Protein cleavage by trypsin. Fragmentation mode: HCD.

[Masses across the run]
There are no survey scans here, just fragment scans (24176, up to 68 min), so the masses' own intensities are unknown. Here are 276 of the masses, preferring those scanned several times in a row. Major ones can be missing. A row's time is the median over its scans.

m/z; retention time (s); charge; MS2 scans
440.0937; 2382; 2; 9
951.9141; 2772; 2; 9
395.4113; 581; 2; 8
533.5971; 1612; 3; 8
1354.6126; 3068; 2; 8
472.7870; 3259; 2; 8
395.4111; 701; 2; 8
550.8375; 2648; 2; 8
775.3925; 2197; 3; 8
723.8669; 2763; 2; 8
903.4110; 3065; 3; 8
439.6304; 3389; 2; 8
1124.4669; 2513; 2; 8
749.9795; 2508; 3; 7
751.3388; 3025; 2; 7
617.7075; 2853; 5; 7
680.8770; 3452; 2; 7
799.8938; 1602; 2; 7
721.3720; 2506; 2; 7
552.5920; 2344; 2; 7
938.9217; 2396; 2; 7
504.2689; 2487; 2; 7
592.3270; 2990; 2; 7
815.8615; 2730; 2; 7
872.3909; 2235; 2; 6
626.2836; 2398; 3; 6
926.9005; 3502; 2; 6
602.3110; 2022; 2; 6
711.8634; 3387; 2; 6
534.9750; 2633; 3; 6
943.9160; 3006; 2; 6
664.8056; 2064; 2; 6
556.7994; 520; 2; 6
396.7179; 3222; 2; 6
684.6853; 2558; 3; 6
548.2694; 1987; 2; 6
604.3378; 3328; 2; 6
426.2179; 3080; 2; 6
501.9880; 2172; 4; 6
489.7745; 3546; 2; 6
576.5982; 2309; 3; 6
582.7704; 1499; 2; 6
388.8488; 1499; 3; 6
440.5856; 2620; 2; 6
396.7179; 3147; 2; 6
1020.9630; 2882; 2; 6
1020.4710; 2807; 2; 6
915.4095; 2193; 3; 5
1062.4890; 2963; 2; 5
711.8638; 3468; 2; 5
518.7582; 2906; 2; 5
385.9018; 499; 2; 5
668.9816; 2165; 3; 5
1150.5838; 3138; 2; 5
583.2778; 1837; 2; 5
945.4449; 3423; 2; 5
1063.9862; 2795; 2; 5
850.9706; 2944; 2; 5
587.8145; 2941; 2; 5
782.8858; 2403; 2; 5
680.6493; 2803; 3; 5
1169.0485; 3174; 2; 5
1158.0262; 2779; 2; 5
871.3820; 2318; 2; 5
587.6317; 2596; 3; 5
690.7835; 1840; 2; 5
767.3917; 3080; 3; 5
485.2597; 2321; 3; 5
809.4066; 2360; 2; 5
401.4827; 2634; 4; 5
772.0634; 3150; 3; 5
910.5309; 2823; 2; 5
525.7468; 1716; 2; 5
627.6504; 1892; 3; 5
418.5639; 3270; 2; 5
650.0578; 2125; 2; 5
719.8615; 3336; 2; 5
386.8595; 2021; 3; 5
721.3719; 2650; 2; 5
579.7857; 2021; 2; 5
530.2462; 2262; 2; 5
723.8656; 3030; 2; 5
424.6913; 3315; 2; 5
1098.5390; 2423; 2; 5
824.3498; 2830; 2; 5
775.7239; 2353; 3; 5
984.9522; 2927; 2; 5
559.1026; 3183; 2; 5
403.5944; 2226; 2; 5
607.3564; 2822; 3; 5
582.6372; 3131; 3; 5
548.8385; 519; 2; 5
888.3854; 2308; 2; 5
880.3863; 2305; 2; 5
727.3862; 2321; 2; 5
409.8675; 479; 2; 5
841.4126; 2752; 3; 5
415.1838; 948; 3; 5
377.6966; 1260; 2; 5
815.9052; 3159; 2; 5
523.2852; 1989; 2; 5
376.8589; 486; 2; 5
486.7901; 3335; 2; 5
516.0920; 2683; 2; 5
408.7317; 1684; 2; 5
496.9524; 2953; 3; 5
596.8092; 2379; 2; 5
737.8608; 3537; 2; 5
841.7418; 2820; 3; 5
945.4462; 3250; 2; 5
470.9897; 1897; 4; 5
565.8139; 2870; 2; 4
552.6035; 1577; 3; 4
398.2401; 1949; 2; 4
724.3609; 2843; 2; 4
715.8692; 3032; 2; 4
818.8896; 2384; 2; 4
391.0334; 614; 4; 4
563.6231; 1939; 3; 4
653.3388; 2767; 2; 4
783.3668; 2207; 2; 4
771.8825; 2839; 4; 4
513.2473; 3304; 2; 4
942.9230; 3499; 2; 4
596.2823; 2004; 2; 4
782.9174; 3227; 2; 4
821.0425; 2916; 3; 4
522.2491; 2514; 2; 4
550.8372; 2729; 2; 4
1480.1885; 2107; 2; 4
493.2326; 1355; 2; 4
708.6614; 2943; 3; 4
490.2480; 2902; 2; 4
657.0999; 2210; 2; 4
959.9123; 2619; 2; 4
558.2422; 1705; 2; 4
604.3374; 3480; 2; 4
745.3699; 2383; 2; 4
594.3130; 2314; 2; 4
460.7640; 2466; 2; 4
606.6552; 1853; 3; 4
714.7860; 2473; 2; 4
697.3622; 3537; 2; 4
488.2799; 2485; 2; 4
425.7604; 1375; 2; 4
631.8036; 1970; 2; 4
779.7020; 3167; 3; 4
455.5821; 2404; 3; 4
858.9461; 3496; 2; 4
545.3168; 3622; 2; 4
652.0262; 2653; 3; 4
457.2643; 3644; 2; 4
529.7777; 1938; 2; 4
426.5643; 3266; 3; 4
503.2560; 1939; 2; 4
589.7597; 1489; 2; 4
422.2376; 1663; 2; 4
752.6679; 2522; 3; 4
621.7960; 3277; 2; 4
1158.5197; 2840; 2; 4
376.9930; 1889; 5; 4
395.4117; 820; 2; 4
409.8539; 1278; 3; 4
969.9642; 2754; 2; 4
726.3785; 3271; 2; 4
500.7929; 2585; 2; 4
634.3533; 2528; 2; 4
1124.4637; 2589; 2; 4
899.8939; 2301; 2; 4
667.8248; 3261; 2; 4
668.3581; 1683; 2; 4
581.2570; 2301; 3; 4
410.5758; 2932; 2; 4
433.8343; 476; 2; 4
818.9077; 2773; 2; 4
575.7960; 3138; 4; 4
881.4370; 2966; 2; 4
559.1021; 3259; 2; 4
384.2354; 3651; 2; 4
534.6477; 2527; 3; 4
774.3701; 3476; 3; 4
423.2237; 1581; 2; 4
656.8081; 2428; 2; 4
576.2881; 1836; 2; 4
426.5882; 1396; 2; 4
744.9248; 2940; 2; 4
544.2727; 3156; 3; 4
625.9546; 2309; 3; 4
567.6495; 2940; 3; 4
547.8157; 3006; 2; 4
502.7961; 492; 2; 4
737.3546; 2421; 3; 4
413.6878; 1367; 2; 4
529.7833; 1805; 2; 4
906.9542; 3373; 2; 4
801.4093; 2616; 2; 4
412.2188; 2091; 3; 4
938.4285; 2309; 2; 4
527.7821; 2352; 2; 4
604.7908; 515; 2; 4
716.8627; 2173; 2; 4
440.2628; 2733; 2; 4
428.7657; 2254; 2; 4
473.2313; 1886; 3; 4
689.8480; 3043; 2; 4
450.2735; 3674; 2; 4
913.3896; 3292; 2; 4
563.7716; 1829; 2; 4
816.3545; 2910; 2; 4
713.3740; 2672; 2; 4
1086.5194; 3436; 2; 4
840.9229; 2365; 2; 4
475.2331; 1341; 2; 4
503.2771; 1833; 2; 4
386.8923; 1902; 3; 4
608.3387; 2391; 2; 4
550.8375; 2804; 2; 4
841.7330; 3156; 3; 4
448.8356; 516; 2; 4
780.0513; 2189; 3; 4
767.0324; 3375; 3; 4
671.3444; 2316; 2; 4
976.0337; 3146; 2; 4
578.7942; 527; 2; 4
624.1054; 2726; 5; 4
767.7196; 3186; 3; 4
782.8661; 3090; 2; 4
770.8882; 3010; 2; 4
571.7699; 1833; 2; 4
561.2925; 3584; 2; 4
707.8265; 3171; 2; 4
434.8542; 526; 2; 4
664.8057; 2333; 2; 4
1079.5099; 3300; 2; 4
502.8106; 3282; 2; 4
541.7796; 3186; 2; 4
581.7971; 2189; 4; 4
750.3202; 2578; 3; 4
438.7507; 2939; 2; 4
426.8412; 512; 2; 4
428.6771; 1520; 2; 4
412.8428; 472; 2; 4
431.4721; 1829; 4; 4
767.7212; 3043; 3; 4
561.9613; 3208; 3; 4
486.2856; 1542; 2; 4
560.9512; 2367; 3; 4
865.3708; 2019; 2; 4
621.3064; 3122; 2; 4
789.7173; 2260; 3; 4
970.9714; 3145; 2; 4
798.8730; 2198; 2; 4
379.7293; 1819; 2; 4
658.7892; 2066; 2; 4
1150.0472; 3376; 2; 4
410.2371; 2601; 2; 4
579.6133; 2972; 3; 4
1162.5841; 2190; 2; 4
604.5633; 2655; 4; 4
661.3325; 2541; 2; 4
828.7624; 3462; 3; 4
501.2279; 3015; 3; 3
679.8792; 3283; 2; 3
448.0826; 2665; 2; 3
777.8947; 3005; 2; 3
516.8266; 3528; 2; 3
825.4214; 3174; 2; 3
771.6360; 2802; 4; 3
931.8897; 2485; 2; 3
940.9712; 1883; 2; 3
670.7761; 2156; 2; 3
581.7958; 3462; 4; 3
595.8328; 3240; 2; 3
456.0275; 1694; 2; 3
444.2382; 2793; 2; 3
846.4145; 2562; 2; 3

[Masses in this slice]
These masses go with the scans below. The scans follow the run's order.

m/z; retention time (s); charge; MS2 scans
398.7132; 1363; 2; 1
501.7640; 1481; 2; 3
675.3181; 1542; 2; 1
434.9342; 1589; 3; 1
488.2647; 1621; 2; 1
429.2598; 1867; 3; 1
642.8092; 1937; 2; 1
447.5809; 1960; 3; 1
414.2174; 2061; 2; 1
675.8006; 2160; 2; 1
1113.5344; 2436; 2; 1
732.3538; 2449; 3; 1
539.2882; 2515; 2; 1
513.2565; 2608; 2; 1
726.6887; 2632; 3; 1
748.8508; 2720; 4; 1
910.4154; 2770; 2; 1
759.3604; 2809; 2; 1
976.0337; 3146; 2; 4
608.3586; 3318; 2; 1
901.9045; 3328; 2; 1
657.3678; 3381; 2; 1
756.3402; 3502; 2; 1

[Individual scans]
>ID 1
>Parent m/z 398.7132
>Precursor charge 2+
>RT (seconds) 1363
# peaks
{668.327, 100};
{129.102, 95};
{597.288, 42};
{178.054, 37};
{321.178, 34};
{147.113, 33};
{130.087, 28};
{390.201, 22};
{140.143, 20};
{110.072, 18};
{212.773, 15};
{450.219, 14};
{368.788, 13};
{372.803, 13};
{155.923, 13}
Annotation: 129.102 y1-H2O | 130.087 y1-NH3 | 147.113 y1 | 321.178 y3 | 390.201 prec-NH3++ | 450.219 y4 | 597.288 y5 | 668.327 y6
Top candidate: KAFESSK (prob. 99%)

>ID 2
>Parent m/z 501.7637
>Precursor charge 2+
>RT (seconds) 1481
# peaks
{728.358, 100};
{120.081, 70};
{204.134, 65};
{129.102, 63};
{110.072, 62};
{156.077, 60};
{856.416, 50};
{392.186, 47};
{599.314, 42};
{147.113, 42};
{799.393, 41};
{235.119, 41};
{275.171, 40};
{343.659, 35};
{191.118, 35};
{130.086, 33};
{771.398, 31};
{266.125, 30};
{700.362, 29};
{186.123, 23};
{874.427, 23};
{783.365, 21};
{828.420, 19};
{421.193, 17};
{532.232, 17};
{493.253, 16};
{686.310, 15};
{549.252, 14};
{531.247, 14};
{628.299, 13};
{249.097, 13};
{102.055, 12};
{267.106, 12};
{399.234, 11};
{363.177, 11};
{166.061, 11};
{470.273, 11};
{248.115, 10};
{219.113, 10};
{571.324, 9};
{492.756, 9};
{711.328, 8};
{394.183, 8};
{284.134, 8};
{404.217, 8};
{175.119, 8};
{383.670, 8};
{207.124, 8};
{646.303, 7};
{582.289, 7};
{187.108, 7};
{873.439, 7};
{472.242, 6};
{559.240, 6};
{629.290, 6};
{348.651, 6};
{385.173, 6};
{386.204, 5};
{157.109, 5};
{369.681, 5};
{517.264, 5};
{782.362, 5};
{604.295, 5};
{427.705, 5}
Annotation: 102.055 imm(E) | 129.102 y1-H2O | 130.086 y1-NH3 | 147.113 y1 | 186.123 y2-H2O | 187.108 y2-NH3 | 204.134 y2 | 275.171 y3 | 386.204 y4-H2O | 399.234 b3 | 404.217 y4 | 470.273 b4 | 492.756 prec-H2O++ | 493.253 prec-NH3++ | 571.324 a5 | 582.289 b5-NH3 | 599.314 b5 | 604.295 y6 | 700.362 a6 | 711.328 b6-NH3 | 728.358 b6 | 771.398 a7 | 782.362 b7-NH3 | 799.393 b7 | 828.420 a8 | 856.416 b8
Top candidate: RLEAEEAGK (prob. 99%)

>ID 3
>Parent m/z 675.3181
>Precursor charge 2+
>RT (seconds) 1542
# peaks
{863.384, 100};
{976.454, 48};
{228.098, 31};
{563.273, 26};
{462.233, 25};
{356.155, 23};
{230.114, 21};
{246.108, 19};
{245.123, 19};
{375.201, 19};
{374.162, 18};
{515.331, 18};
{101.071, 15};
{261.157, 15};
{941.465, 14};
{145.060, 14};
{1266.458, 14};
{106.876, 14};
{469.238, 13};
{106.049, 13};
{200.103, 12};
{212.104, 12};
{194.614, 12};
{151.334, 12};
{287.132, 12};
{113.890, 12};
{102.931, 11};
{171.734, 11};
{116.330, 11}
Annotation: 101.071 imm(Q) | 145.060 b2 | 212.104 internal-TQ-H2O | 228.098 b3-H2O | 230.114 internal-TQ | 246.108 b3 | 261.157 y2 | 356.155 b4-H2O | 374.162 b4 | 375.201 y3 | 462.233 y4 | 469.238 b5-H2O | 563.273 y5 | 863.384 y8 | 976.454 y9
Top candidate: SGTQLGNETSNNK (prob. 99%)

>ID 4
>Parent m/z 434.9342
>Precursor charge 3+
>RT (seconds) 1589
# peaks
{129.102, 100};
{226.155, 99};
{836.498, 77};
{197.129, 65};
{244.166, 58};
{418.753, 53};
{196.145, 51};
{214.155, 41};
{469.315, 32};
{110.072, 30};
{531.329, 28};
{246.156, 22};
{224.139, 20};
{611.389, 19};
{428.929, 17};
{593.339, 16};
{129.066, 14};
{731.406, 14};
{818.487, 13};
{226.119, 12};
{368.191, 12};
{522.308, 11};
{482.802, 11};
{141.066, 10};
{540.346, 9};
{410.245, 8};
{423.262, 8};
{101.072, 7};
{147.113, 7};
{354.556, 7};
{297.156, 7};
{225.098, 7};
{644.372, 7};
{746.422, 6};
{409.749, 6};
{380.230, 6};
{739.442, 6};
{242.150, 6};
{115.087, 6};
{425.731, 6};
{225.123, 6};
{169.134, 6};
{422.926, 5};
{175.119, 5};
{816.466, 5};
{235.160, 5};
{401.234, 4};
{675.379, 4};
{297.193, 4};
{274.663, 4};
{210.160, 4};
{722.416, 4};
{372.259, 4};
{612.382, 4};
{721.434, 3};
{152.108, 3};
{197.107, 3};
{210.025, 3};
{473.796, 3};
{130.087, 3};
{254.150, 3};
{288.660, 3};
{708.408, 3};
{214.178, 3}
Annotation: 101.072 a1 | 129.102 y1-H2O | 130.087 y1-NH3 | 147.113 y1 | 214.155 a2 | 224.139 b2-H2O | 225.123 b2-NH3 | 226.119 internal-PQ | 226.155 y2-H2O | 235.160 y4++ | 242.150 b2 | 244.166 y2 | 297.156 internal-PQA | 297.193 internal-APK | 354.556 y10+++ | 368.191 internal-PQAA | 372.259 y3 | 410.245 y8-NH3++ | 418.753 y8++ | 428.929 prec-H2O+++ | 469.315 y4 | 482.802 y9++ | 531.329 y10++ | 540.346 y5 | 593.339 internal-PKPQAA | 611.389 y6 | 675.379 b6-NH3 | 722.416 y7-NH3 | 739.442 y7 | 746.422 b7-NH3 | 816.466 b8-H2O | 836.498 y8
Top candidate: QLPKPQAAPKPK (prob. 99%)

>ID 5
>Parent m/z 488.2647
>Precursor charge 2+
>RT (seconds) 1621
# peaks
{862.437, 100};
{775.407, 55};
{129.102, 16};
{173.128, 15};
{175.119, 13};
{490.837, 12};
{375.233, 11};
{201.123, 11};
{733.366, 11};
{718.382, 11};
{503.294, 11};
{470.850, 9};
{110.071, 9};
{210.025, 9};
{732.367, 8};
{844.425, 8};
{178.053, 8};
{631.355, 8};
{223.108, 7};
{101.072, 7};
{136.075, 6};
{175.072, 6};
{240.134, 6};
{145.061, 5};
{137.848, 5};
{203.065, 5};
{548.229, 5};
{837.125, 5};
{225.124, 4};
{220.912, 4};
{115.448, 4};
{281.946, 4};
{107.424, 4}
Annotation: 101.072 imm(Q) | 145.061 internal-SG | 173.128 a2 | 175.119 y1 | 201.123 b2 | 240.134 b3-H2O | 375.233 y3 | 503.294 y4 | 631.355 y5 | 718.382 y6 | 775.407 y7 | 844.425 y8-H2O | 862.437 y8
Top candidate: ISGSQQSLR (prob. 99%)

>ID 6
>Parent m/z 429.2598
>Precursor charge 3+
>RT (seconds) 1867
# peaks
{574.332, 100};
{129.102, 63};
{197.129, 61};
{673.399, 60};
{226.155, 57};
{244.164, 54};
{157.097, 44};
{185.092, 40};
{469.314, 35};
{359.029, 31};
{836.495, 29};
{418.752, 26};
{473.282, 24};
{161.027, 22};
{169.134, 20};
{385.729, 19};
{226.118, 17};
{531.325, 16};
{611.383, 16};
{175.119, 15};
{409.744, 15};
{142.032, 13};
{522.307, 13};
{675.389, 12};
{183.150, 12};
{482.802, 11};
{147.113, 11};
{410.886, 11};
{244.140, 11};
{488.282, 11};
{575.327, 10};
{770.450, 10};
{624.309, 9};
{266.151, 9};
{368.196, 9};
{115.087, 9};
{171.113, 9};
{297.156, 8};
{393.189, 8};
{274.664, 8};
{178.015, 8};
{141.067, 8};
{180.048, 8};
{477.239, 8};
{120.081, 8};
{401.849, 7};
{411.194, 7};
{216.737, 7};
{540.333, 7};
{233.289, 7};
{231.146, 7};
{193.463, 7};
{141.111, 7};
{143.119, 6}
Against scan 4, this peptide measures about 17.02 Da lighter. The peaks in common include that scan's y1, y2, y4, y6, y8, y8++, y9++ and y10++.
Annotation: 129.102 y1-H2O | 147.113 y1 | 197.129 a2 | 226.155 y2-H2O | 244.164 y2 | 297.156 internal-PQA | 418.752 y8++ | 469.314 y4 | 482.802 y9++ | 531.325 y10++ | 611.383 y6 | 675.389 b6 | 836.495 y8
Top candidate: (pyro)-QLPKPQAAPKPK (prob. 99%)

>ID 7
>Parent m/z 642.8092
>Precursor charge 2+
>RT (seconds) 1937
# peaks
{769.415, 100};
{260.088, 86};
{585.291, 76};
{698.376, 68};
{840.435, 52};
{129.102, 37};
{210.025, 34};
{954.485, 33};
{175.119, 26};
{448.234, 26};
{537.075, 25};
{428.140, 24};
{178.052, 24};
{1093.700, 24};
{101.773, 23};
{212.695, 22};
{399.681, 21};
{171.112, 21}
Annotation: 175.119 y1 | 260.088 b3 | 428.140 b5-NH3 | 448.234 y3 | 585.291 y4 | 698.376 y5 | 769.415 y6 | 954.485 y8
Top candidate: SGDANAALHC(cam)LR (prob. 99%)

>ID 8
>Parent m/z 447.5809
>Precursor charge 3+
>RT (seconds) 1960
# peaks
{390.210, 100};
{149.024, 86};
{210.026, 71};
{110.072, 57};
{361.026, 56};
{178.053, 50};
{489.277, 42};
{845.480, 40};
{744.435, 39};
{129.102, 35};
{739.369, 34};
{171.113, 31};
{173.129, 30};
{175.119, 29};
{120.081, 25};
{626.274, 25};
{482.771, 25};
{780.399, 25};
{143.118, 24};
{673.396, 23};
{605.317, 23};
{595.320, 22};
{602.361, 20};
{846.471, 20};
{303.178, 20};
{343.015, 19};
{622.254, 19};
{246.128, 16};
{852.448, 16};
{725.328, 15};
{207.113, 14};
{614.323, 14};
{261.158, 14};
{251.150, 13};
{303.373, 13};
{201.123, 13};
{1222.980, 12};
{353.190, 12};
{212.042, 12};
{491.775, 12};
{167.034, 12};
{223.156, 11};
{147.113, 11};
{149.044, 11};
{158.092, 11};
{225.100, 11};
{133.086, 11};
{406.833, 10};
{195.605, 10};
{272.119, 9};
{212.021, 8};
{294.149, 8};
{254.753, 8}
Annotation: 110.072 imm(H) | 158.092 y1-NH3 | 173.129 a2 | 175.119 y1 | 195.605 y4++ | 201.123 b2 | 225.100 internal-SH | 303.178 y3 | 390.210 y4 | 482.771 y10-H2O++ | 489.277 y5 | 491.775 y10++ | 602.361 y6 | 605.317 y13-H2O++ | 614.323 y13++ | 673.396 y7 | 739.369 b8 | 744.435 y8 | 845.480 y9 | 852.448 b9
Top candidate: LSASHTAALVSGAR (prob. 99%)

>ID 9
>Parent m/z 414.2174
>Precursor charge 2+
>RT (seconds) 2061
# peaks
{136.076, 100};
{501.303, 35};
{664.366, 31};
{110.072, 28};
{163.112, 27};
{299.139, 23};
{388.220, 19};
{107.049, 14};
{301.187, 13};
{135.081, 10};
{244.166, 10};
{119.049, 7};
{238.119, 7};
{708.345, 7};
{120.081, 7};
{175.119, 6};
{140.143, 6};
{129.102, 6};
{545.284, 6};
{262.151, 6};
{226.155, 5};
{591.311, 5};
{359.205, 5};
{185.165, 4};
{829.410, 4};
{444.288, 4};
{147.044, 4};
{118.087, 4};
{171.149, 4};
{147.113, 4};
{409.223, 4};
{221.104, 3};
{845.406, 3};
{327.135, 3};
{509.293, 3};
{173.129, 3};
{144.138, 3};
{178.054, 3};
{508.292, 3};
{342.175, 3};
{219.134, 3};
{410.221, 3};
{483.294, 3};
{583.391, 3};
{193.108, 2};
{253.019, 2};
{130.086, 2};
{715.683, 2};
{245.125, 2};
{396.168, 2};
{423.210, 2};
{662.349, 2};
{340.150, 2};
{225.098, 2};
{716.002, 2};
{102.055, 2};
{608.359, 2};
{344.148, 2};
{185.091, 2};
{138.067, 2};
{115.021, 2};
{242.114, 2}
Annotation: 129.102 y1-H2O | 130.086 y1-NH3 | 136.076 imm(Y) | 147.113 y1 | 226.155 y2-H2O | 242.114 internal-SGP | 244.166 y2 | 299.139 a2 | 301.187 y3 | 327.135 b2 | 388.220 y4 | 483.294 y5-H2O | 501.303 y5 | 664.366 y6
Top candidate: YYLSGPK (prob. 98%)

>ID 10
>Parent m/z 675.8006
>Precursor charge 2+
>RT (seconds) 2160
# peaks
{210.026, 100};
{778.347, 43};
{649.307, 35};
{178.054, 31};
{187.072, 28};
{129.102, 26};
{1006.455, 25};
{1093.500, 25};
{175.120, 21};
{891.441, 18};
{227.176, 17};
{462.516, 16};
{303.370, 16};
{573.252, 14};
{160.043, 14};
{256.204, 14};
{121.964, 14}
Annotation: 175.120 y1 | 187.072 b2 | 573.252 b6 | 649.307 y5 | 778.347 y6 | 891.441 y7 | 1006.455 y8 | 1093.500 y9
Top candidate: ADASDLESVC(cam)QR (prob. 99%)

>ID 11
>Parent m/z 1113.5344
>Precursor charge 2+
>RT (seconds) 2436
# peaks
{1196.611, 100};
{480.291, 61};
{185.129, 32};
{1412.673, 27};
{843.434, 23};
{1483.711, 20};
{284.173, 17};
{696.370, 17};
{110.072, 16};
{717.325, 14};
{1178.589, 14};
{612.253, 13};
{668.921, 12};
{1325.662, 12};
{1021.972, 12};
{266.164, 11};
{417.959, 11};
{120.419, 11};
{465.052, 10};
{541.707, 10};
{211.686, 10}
Annotation: 110.072 imm(H) | 185.129 b2 | 284.173 y2 | 480.291 y4 | 696.370 y6 | 717.325 internal-PQQFSE | 843.434 y7 | 1178.589 y10-H2O | 1196.611 y10 | 1325.662 y11 | 1412.673 y12 | 1483.711 y13
Top candidate: LALNDDTASEPQQFSEPVHK (prob. 90%)

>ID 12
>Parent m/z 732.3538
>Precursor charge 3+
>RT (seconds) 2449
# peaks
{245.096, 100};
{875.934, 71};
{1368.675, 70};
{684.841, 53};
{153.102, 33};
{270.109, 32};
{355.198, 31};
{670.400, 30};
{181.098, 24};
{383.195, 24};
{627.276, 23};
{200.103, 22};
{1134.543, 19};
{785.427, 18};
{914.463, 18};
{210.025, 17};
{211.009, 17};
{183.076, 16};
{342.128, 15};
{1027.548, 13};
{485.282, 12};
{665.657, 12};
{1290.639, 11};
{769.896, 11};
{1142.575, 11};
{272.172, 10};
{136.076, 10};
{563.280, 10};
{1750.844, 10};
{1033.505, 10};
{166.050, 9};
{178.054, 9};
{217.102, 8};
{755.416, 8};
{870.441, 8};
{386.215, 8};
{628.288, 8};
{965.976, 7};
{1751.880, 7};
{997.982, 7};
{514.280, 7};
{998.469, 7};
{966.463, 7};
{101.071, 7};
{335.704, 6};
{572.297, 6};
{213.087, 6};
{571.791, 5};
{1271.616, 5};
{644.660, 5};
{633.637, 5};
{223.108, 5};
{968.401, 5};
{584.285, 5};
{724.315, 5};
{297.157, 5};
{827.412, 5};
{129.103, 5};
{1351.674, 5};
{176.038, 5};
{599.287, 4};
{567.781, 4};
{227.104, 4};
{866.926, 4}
Annotation: 101.071 imm(Q) | 183.076 b2-NH3 | 200.103 b2 | 213.087 internal-PD | 217.102 internal-PM(ox)-CO | 227.104 internal-PE | 245.096 internal-PM(ox) | 270.109 internal-PDG | 272.172 y2 | 297.157 b3 | 335.704 y6++ | 342.128 internal-PED | 383.195 internal-PDGL | 386.215 y3 | 485.282 y4 | 514.280 y9++ | 563.280 y10-NH3++ | 571.791 y10++ | 572.297 y10++ iso1 | 627.276 internal-PM(ox)PDGL | 665.657 y18+++ | 670.400 y6 | 684.841 y12++ | 769.896 y14++ | 785.427 y7 | 827.412 y15++ | 866.926 y16-H2O++ | 875.934 y16++ | 914.463 y8 | 965.976 y18-CH4SO++ | 997.982 y18++ | 1027.548 y9 | 1142.575 y10 | 1271.616 y11 | 1368.675 y12 | 1750.844 y16
Top candidate: AQPM(ox)PDGLPEDIEDGKVNPR at M+1 (prob. 99%)

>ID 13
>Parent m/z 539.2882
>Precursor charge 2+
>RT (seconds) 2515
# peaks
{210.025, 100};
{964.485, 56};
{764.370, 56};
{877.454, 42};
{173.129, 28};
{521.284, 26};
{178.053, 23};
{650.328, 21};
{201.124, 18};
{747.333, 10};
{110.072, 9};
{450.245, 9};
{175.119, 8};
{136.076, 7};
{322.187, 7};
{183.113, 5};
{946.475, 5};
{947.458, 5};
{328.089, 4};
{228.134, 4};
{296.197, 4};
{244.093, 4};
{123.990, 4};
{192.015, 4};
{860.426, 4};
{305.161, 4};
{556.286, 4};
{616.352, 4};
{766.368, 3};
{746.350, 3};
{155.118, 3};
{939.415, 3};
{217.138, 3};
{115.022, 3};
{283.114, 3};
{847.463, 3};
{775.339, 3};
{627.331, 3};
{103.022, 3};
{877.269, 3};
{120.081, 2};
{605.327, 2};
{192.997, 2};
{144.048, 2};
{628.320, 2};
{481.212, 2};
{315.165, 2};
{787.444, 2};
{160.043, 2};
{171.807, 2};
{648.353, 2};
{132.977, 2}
Annotation: 120.081 imm(F) | 173.129 a2 | 175.119 y1 | 183.113 b2-H2O | 201.124 b2 | 228.134 internal-LN | 244.093 internal-NE | 296.197 b3-H2O | 305.161 y2-NH3 | 315.165 internal-SLN | 322.187 y2 | 450.245 y3 | 521.284 y4 | 650.328 y5 | 764.370 y6 | 860.426 y7-NH3 | 877.454 y7 | 946.475 y8-H2O | 947.458 y8-NH3 | 964.485 y8
Top candidate: ISLNEAQFR (prob. 99%)

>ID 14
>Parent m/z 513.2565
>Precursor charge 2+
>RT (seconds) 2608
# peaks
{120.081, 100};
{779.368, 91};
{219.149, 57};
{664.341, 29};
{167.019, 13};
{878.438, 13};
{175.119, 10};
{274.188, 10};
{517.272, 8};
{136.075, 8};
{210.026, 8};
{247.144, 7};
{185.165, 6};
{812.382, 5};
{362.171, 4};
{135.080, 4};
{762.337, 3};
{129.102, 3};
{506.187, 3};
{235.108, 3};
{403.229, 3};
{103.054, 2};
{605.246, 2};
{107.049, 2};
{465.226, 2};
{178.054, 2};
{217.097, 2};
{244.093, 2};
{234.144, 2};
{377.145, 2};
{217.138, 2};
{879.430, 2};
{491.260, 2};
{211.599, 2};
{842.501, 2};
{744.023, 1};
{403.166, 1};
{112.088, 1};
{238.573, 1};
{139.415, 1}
Annotation: 112.088 imm(R-NH3) | 120.081 imm(F) | 175.119 y1 | 219.149 a2 | 244.093 internal-NE | 247.144 b2 | 274.188 y2 | 362.171 b3 | 377.145 internal-DFN | 403.229 y3 | 506.187 internal-DFNE | 517.272 y4 | 664.341 y5 | 762.337 y6-NH3 | 779.368 y6 | 878.438 y7
Top candidate: FVDFNEVR (prob. 99%)

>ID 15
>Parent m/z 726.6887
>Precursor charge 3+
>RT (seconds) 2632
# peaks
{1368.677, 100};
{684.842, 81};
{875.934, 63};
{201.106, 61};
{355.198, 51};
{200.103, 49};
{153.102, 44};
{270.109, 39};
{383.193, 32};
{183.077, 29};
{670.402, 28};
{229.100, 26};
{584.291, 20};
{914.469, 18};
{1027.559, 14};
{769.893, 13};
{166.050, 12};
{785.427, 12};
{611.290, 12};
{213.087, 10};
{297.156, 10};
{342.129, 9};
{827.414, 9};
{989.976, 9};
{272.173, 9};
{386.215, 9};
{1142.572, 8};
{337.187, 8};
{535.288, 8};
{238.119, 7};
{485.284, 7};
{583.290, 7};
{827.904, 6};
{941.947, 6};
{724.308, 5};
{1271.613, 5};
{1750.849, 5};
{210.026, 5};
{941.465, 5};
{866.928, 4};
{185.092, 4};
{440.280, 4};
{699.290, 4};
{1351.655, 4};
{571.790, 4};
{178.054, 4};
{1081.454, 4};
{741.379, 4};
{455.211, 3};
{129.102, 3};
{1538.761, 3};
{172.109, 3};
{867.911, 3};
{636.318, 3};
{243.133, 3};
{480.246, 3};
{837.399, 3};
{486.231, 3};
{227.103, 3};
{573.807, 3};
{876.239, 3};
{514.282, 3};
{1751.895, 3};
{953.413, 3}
Annotation: 172.109 a2 | 183.077 b2-NH3 | 185.092 internal-PD-CO | 200.103 b2 | 201.106 internal-PM-CO | 213.087 internal-PD | 227.103 internal-PE | 229.100 internal-PM | 243.133 internal-IE | 270.109 internal-PDG | 272.173 y2 | 297.156 b3 | 342.129 internal-PED | 383.193 internal-PDGL | 386.215 y3 | 455.211 internal-LPED | 480.246 internal-PDGLP | 485.284 y4 | 514.282 y9++ | 571.790 y10++ | 611.290 internal-PMPDGL | 636.318 y11++ | 670.402 y6 | 684.842 y12++ | 741.379 y13++ | 769.893 y14++ | 785.427 y7 | 827.414 y15++ | 866.928 y16-H2O++ | 875.934 y16++ | 914.469 y8 | 941.465 y17++ | 989.976 y18++ | 1027.559 y9 | 1142.572 y10 | 1271.613 y11 | 1351.655 y12-NH3 | 1368.677 y12 | 1538.761 y14 | 1750.849 y16
Top candidate: AQPMPDGLPEDIEDGKVNPR (prob. 99%)

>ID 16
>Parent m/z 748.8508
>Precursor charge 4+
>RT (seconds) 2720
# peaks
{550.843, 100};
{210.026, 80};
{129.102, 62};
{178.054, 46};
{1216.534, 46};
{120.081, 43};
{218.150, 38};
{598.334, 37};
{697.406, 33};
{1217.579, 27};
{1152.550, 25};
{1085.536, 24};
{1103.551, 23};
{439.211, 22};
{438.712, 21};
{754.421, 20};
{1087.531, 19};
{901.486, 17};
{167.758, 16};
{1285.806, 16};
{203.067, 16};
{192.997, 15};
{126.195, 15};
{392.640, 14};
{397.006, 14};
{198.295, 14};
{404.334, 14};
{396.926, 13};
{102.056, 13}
Annotation: 102.056 imm(E) | 120.081 imm(F) | 129.102 y1-H2O | 218.150 y2 | 438.712 y8++ | 439.211 y8++ iso1 | 598.334 b5 | 697.406 b6 | 754.421 b7 | 901.486 b8 | 1085.536 b10-H2O | 1103.551 b10 | 1152.550 y11-CH4SO | 1216.534 y11
Top candidate: FLTHVVGFDSVDDESKPENPM(ox)LDADAK (prob. 90%)

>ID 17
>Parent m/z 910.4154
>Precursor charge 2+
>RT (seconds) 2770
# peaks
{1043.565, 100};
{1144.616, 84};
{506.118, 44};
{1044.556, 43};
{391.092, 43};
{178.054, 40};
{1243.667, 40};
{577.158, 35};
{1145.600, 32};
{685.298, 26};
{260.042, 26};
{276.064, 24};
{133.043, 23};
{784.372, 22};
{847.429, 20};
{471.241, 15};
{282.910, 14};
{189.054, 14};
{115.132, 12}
Annotation: 133.043 a1 | 276.064 b2 | 391.092 b3 | 506.118 b4 | 577.158 b5 | 847.429 y7 | 1043.565 y9 | 1144.616 y10 | 1243.667 y11
Top candidate: C(cam)DDDAVTPVTEEEVLK (prob. 90%)

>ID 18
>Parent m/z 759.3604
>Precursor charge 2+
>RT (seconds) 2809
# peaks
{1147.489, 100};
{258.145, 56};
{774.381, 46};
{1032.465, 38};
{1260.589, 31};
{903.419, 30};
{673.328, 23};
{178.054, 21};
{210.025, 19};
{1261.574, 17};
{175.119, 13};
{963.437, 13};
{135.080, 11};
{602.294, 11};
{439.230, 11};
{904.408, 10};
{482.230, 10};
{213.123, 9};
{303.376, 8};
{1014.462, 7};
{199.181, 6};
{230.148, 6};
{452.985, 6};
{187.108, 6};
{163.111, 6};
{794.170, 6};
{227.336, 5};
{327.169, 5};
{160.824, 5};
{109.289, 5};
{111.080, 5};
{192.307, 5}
Annotation: 175.119 y1 | 230.148 a3 | 258.145 b3 | 439.230 y3 | 602.294 y4 | 673.328 y5 | 774.381 y6 | 903.419 y7 | 1014.462 y8-H2O | 1032.465 y8 | 1147.489 y9
Top candidate: SGLLDEETAYTYR (prob. 99%)

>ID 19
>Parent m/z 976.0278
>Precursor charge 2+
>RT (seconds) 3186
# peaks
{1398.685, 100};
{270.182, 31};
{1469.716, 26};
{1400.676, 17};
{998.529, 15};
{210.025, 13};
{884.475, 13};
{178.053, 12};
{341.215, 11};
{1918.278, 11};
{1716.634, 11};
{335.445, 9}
Annotation: 270.182 b3 | 884.475 y8 | 998.529 y9 | 1398.685 y13 | 1469.716 y14
Top candidate: VGLVLAPSTDNPELEAAVR (prob. 90%)

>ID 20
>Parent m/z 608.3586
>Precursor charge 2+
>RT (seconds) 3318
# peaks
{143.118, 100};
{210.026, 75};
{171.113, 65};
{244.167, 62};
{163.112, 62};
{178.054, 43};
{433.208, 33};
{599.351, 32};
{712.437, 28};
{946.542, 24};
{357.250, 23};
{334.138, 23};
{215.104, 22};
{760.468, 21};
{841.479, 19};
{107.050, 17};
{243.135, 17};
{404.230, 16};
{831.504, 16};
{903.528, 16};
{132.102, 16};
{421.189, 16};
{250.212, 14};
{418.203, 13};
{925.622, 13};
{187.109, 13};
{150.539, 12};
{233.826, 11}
Annotation: 143.118 a2 | 171.113 b2 | 187.109 internal-VD-CO | 215.104 internal-VD | 244.167 y2 | 334.138 internal-DAF | 357.250 y3 | 404.230 internal-FVR(cit) | 433.208 internal-VDAF | 599.351 prec-H2O++ | 760.468 y6 | 831.504 y7 | 946.542 y8
Top candidate: GIVDAFVR(cit)IPK (prob. 90%)

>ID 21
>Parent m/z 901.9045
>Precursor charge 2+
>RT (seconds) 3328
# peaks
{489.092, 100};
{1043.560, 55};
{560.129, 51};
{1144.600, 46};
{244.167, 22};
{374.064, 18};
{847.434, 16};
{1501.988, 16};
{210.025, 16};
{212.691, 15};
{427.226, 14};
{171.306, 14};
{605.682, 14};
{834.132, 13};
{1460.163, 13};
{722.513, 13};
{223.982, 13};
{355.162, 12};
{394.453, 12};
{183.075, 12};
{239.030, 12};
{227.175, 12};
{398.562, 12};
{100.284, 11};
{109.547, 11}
Annotation: 374.064 b3 | 489.092 b4 | 560.129 b5 | 847.434 y7 | 1043.560 y9 | 1144.600 y10
Top candidate: C(pyrocam)DDDAVTPVTEEEVLK (prob. 40%)

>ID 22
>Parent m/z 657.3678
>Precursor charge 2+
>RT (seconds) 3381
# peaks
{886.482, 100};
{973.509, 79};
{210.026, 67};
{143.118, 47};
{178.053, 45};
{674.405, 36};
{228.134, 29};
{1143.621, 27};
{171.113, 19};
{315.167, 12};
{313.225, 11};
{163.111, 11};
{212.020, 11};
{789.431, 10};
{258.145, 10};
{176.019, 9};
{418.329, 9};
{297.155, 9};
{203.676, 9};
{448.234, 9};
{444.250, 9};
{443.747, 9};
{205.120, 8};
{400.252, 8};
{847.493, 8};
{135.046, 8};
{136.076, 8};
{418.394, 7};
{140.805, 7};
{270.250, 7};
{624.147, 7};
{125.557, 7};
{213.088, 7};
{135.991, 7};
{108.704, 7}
Annotation: 143.118 a2 | 171.113 b2 | 213.088 internal-PD | 228.134 b3 | 258.145 internal-GLS | 443.747 y7++ | 444.250 y7++ iso1 | 448.234 y3 | 674.405 y5 | 789.431 y6 | 886.482 y7 | 973.509 y8 | 1143.621 y10
Top candidate: GLGLSPDLILC(cam)R (prob. 99%)

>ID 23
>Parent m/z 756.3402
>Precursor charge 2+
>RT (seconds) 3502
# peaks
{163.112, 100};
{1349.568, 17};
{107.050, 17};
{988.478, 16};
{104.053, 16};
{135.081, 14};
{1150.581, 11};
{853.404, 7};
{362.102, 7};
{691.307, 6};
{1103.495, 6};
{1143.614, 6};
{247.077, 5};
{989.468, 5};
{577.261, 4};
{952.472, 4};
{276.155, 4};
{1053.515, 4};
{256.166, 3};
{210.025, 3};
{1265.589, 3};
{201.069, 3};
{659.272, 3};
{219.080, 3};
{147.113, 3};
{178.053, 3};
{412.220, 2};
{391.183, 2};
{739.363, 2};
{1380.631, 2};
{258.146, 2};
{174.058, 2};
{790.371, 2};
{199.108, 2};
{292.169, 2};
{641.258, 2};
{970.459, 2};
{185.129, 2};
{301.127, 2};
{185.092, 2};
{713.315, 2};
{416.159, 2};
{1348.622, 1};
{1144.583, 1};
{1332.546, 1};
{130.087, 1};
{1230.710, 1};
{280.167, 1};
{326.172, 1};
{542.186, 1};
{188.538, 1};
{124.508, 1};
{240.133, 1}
Annotation: none made
Top candidate: unidentified

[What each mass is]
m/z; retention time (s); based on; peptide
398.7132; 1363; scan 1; KAFESSK
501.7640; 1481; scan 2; RLEAEEAGK
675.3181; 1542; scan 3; SGTQLGNETSNNK
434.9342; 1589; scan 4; QLPKPQAAPKPK
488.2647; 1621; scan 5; ISGSQQSLR
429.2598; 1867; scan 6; (pyro)-QLPKPQAAPKPK
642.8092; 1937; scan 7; SGDANAALHC(cam)LR
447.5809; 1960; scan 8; LSASHTAALVSGAR
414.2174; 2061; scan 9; YYLSGPK
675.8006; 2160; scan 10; ADASDLESVC(cam)QR
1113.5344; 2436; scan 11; LALNDDTASEPQQFSEPVHK
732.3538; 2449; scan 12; AQPM(ox)PDGLPEDIEDGKVNPR at M+1
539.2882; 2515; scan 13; ISLNEAQFR
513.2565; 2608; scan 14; FVDFNEVR
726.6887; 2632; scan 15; AQPMPDGLPEDIEDGKVNPR
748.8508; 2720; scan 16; FLTHVVGFDSVDDESKPENPM(ox)LDADAK
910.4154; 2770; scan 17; C(cam)DDDAVTPVTEEEVLK
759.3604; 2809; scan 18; SGLLDEETAYTYR
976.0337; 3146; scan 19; VGLVLAPSTDNPELEAAVR
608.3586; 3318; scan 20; GIVDAFVR(cit)IPK
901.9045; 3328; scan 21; C(pyrocam)DDDAVTPVTEEEVLK (only a guess)
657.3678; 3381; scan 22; GLGLSPDLILC(cam)R
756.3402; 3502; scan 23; unlabelled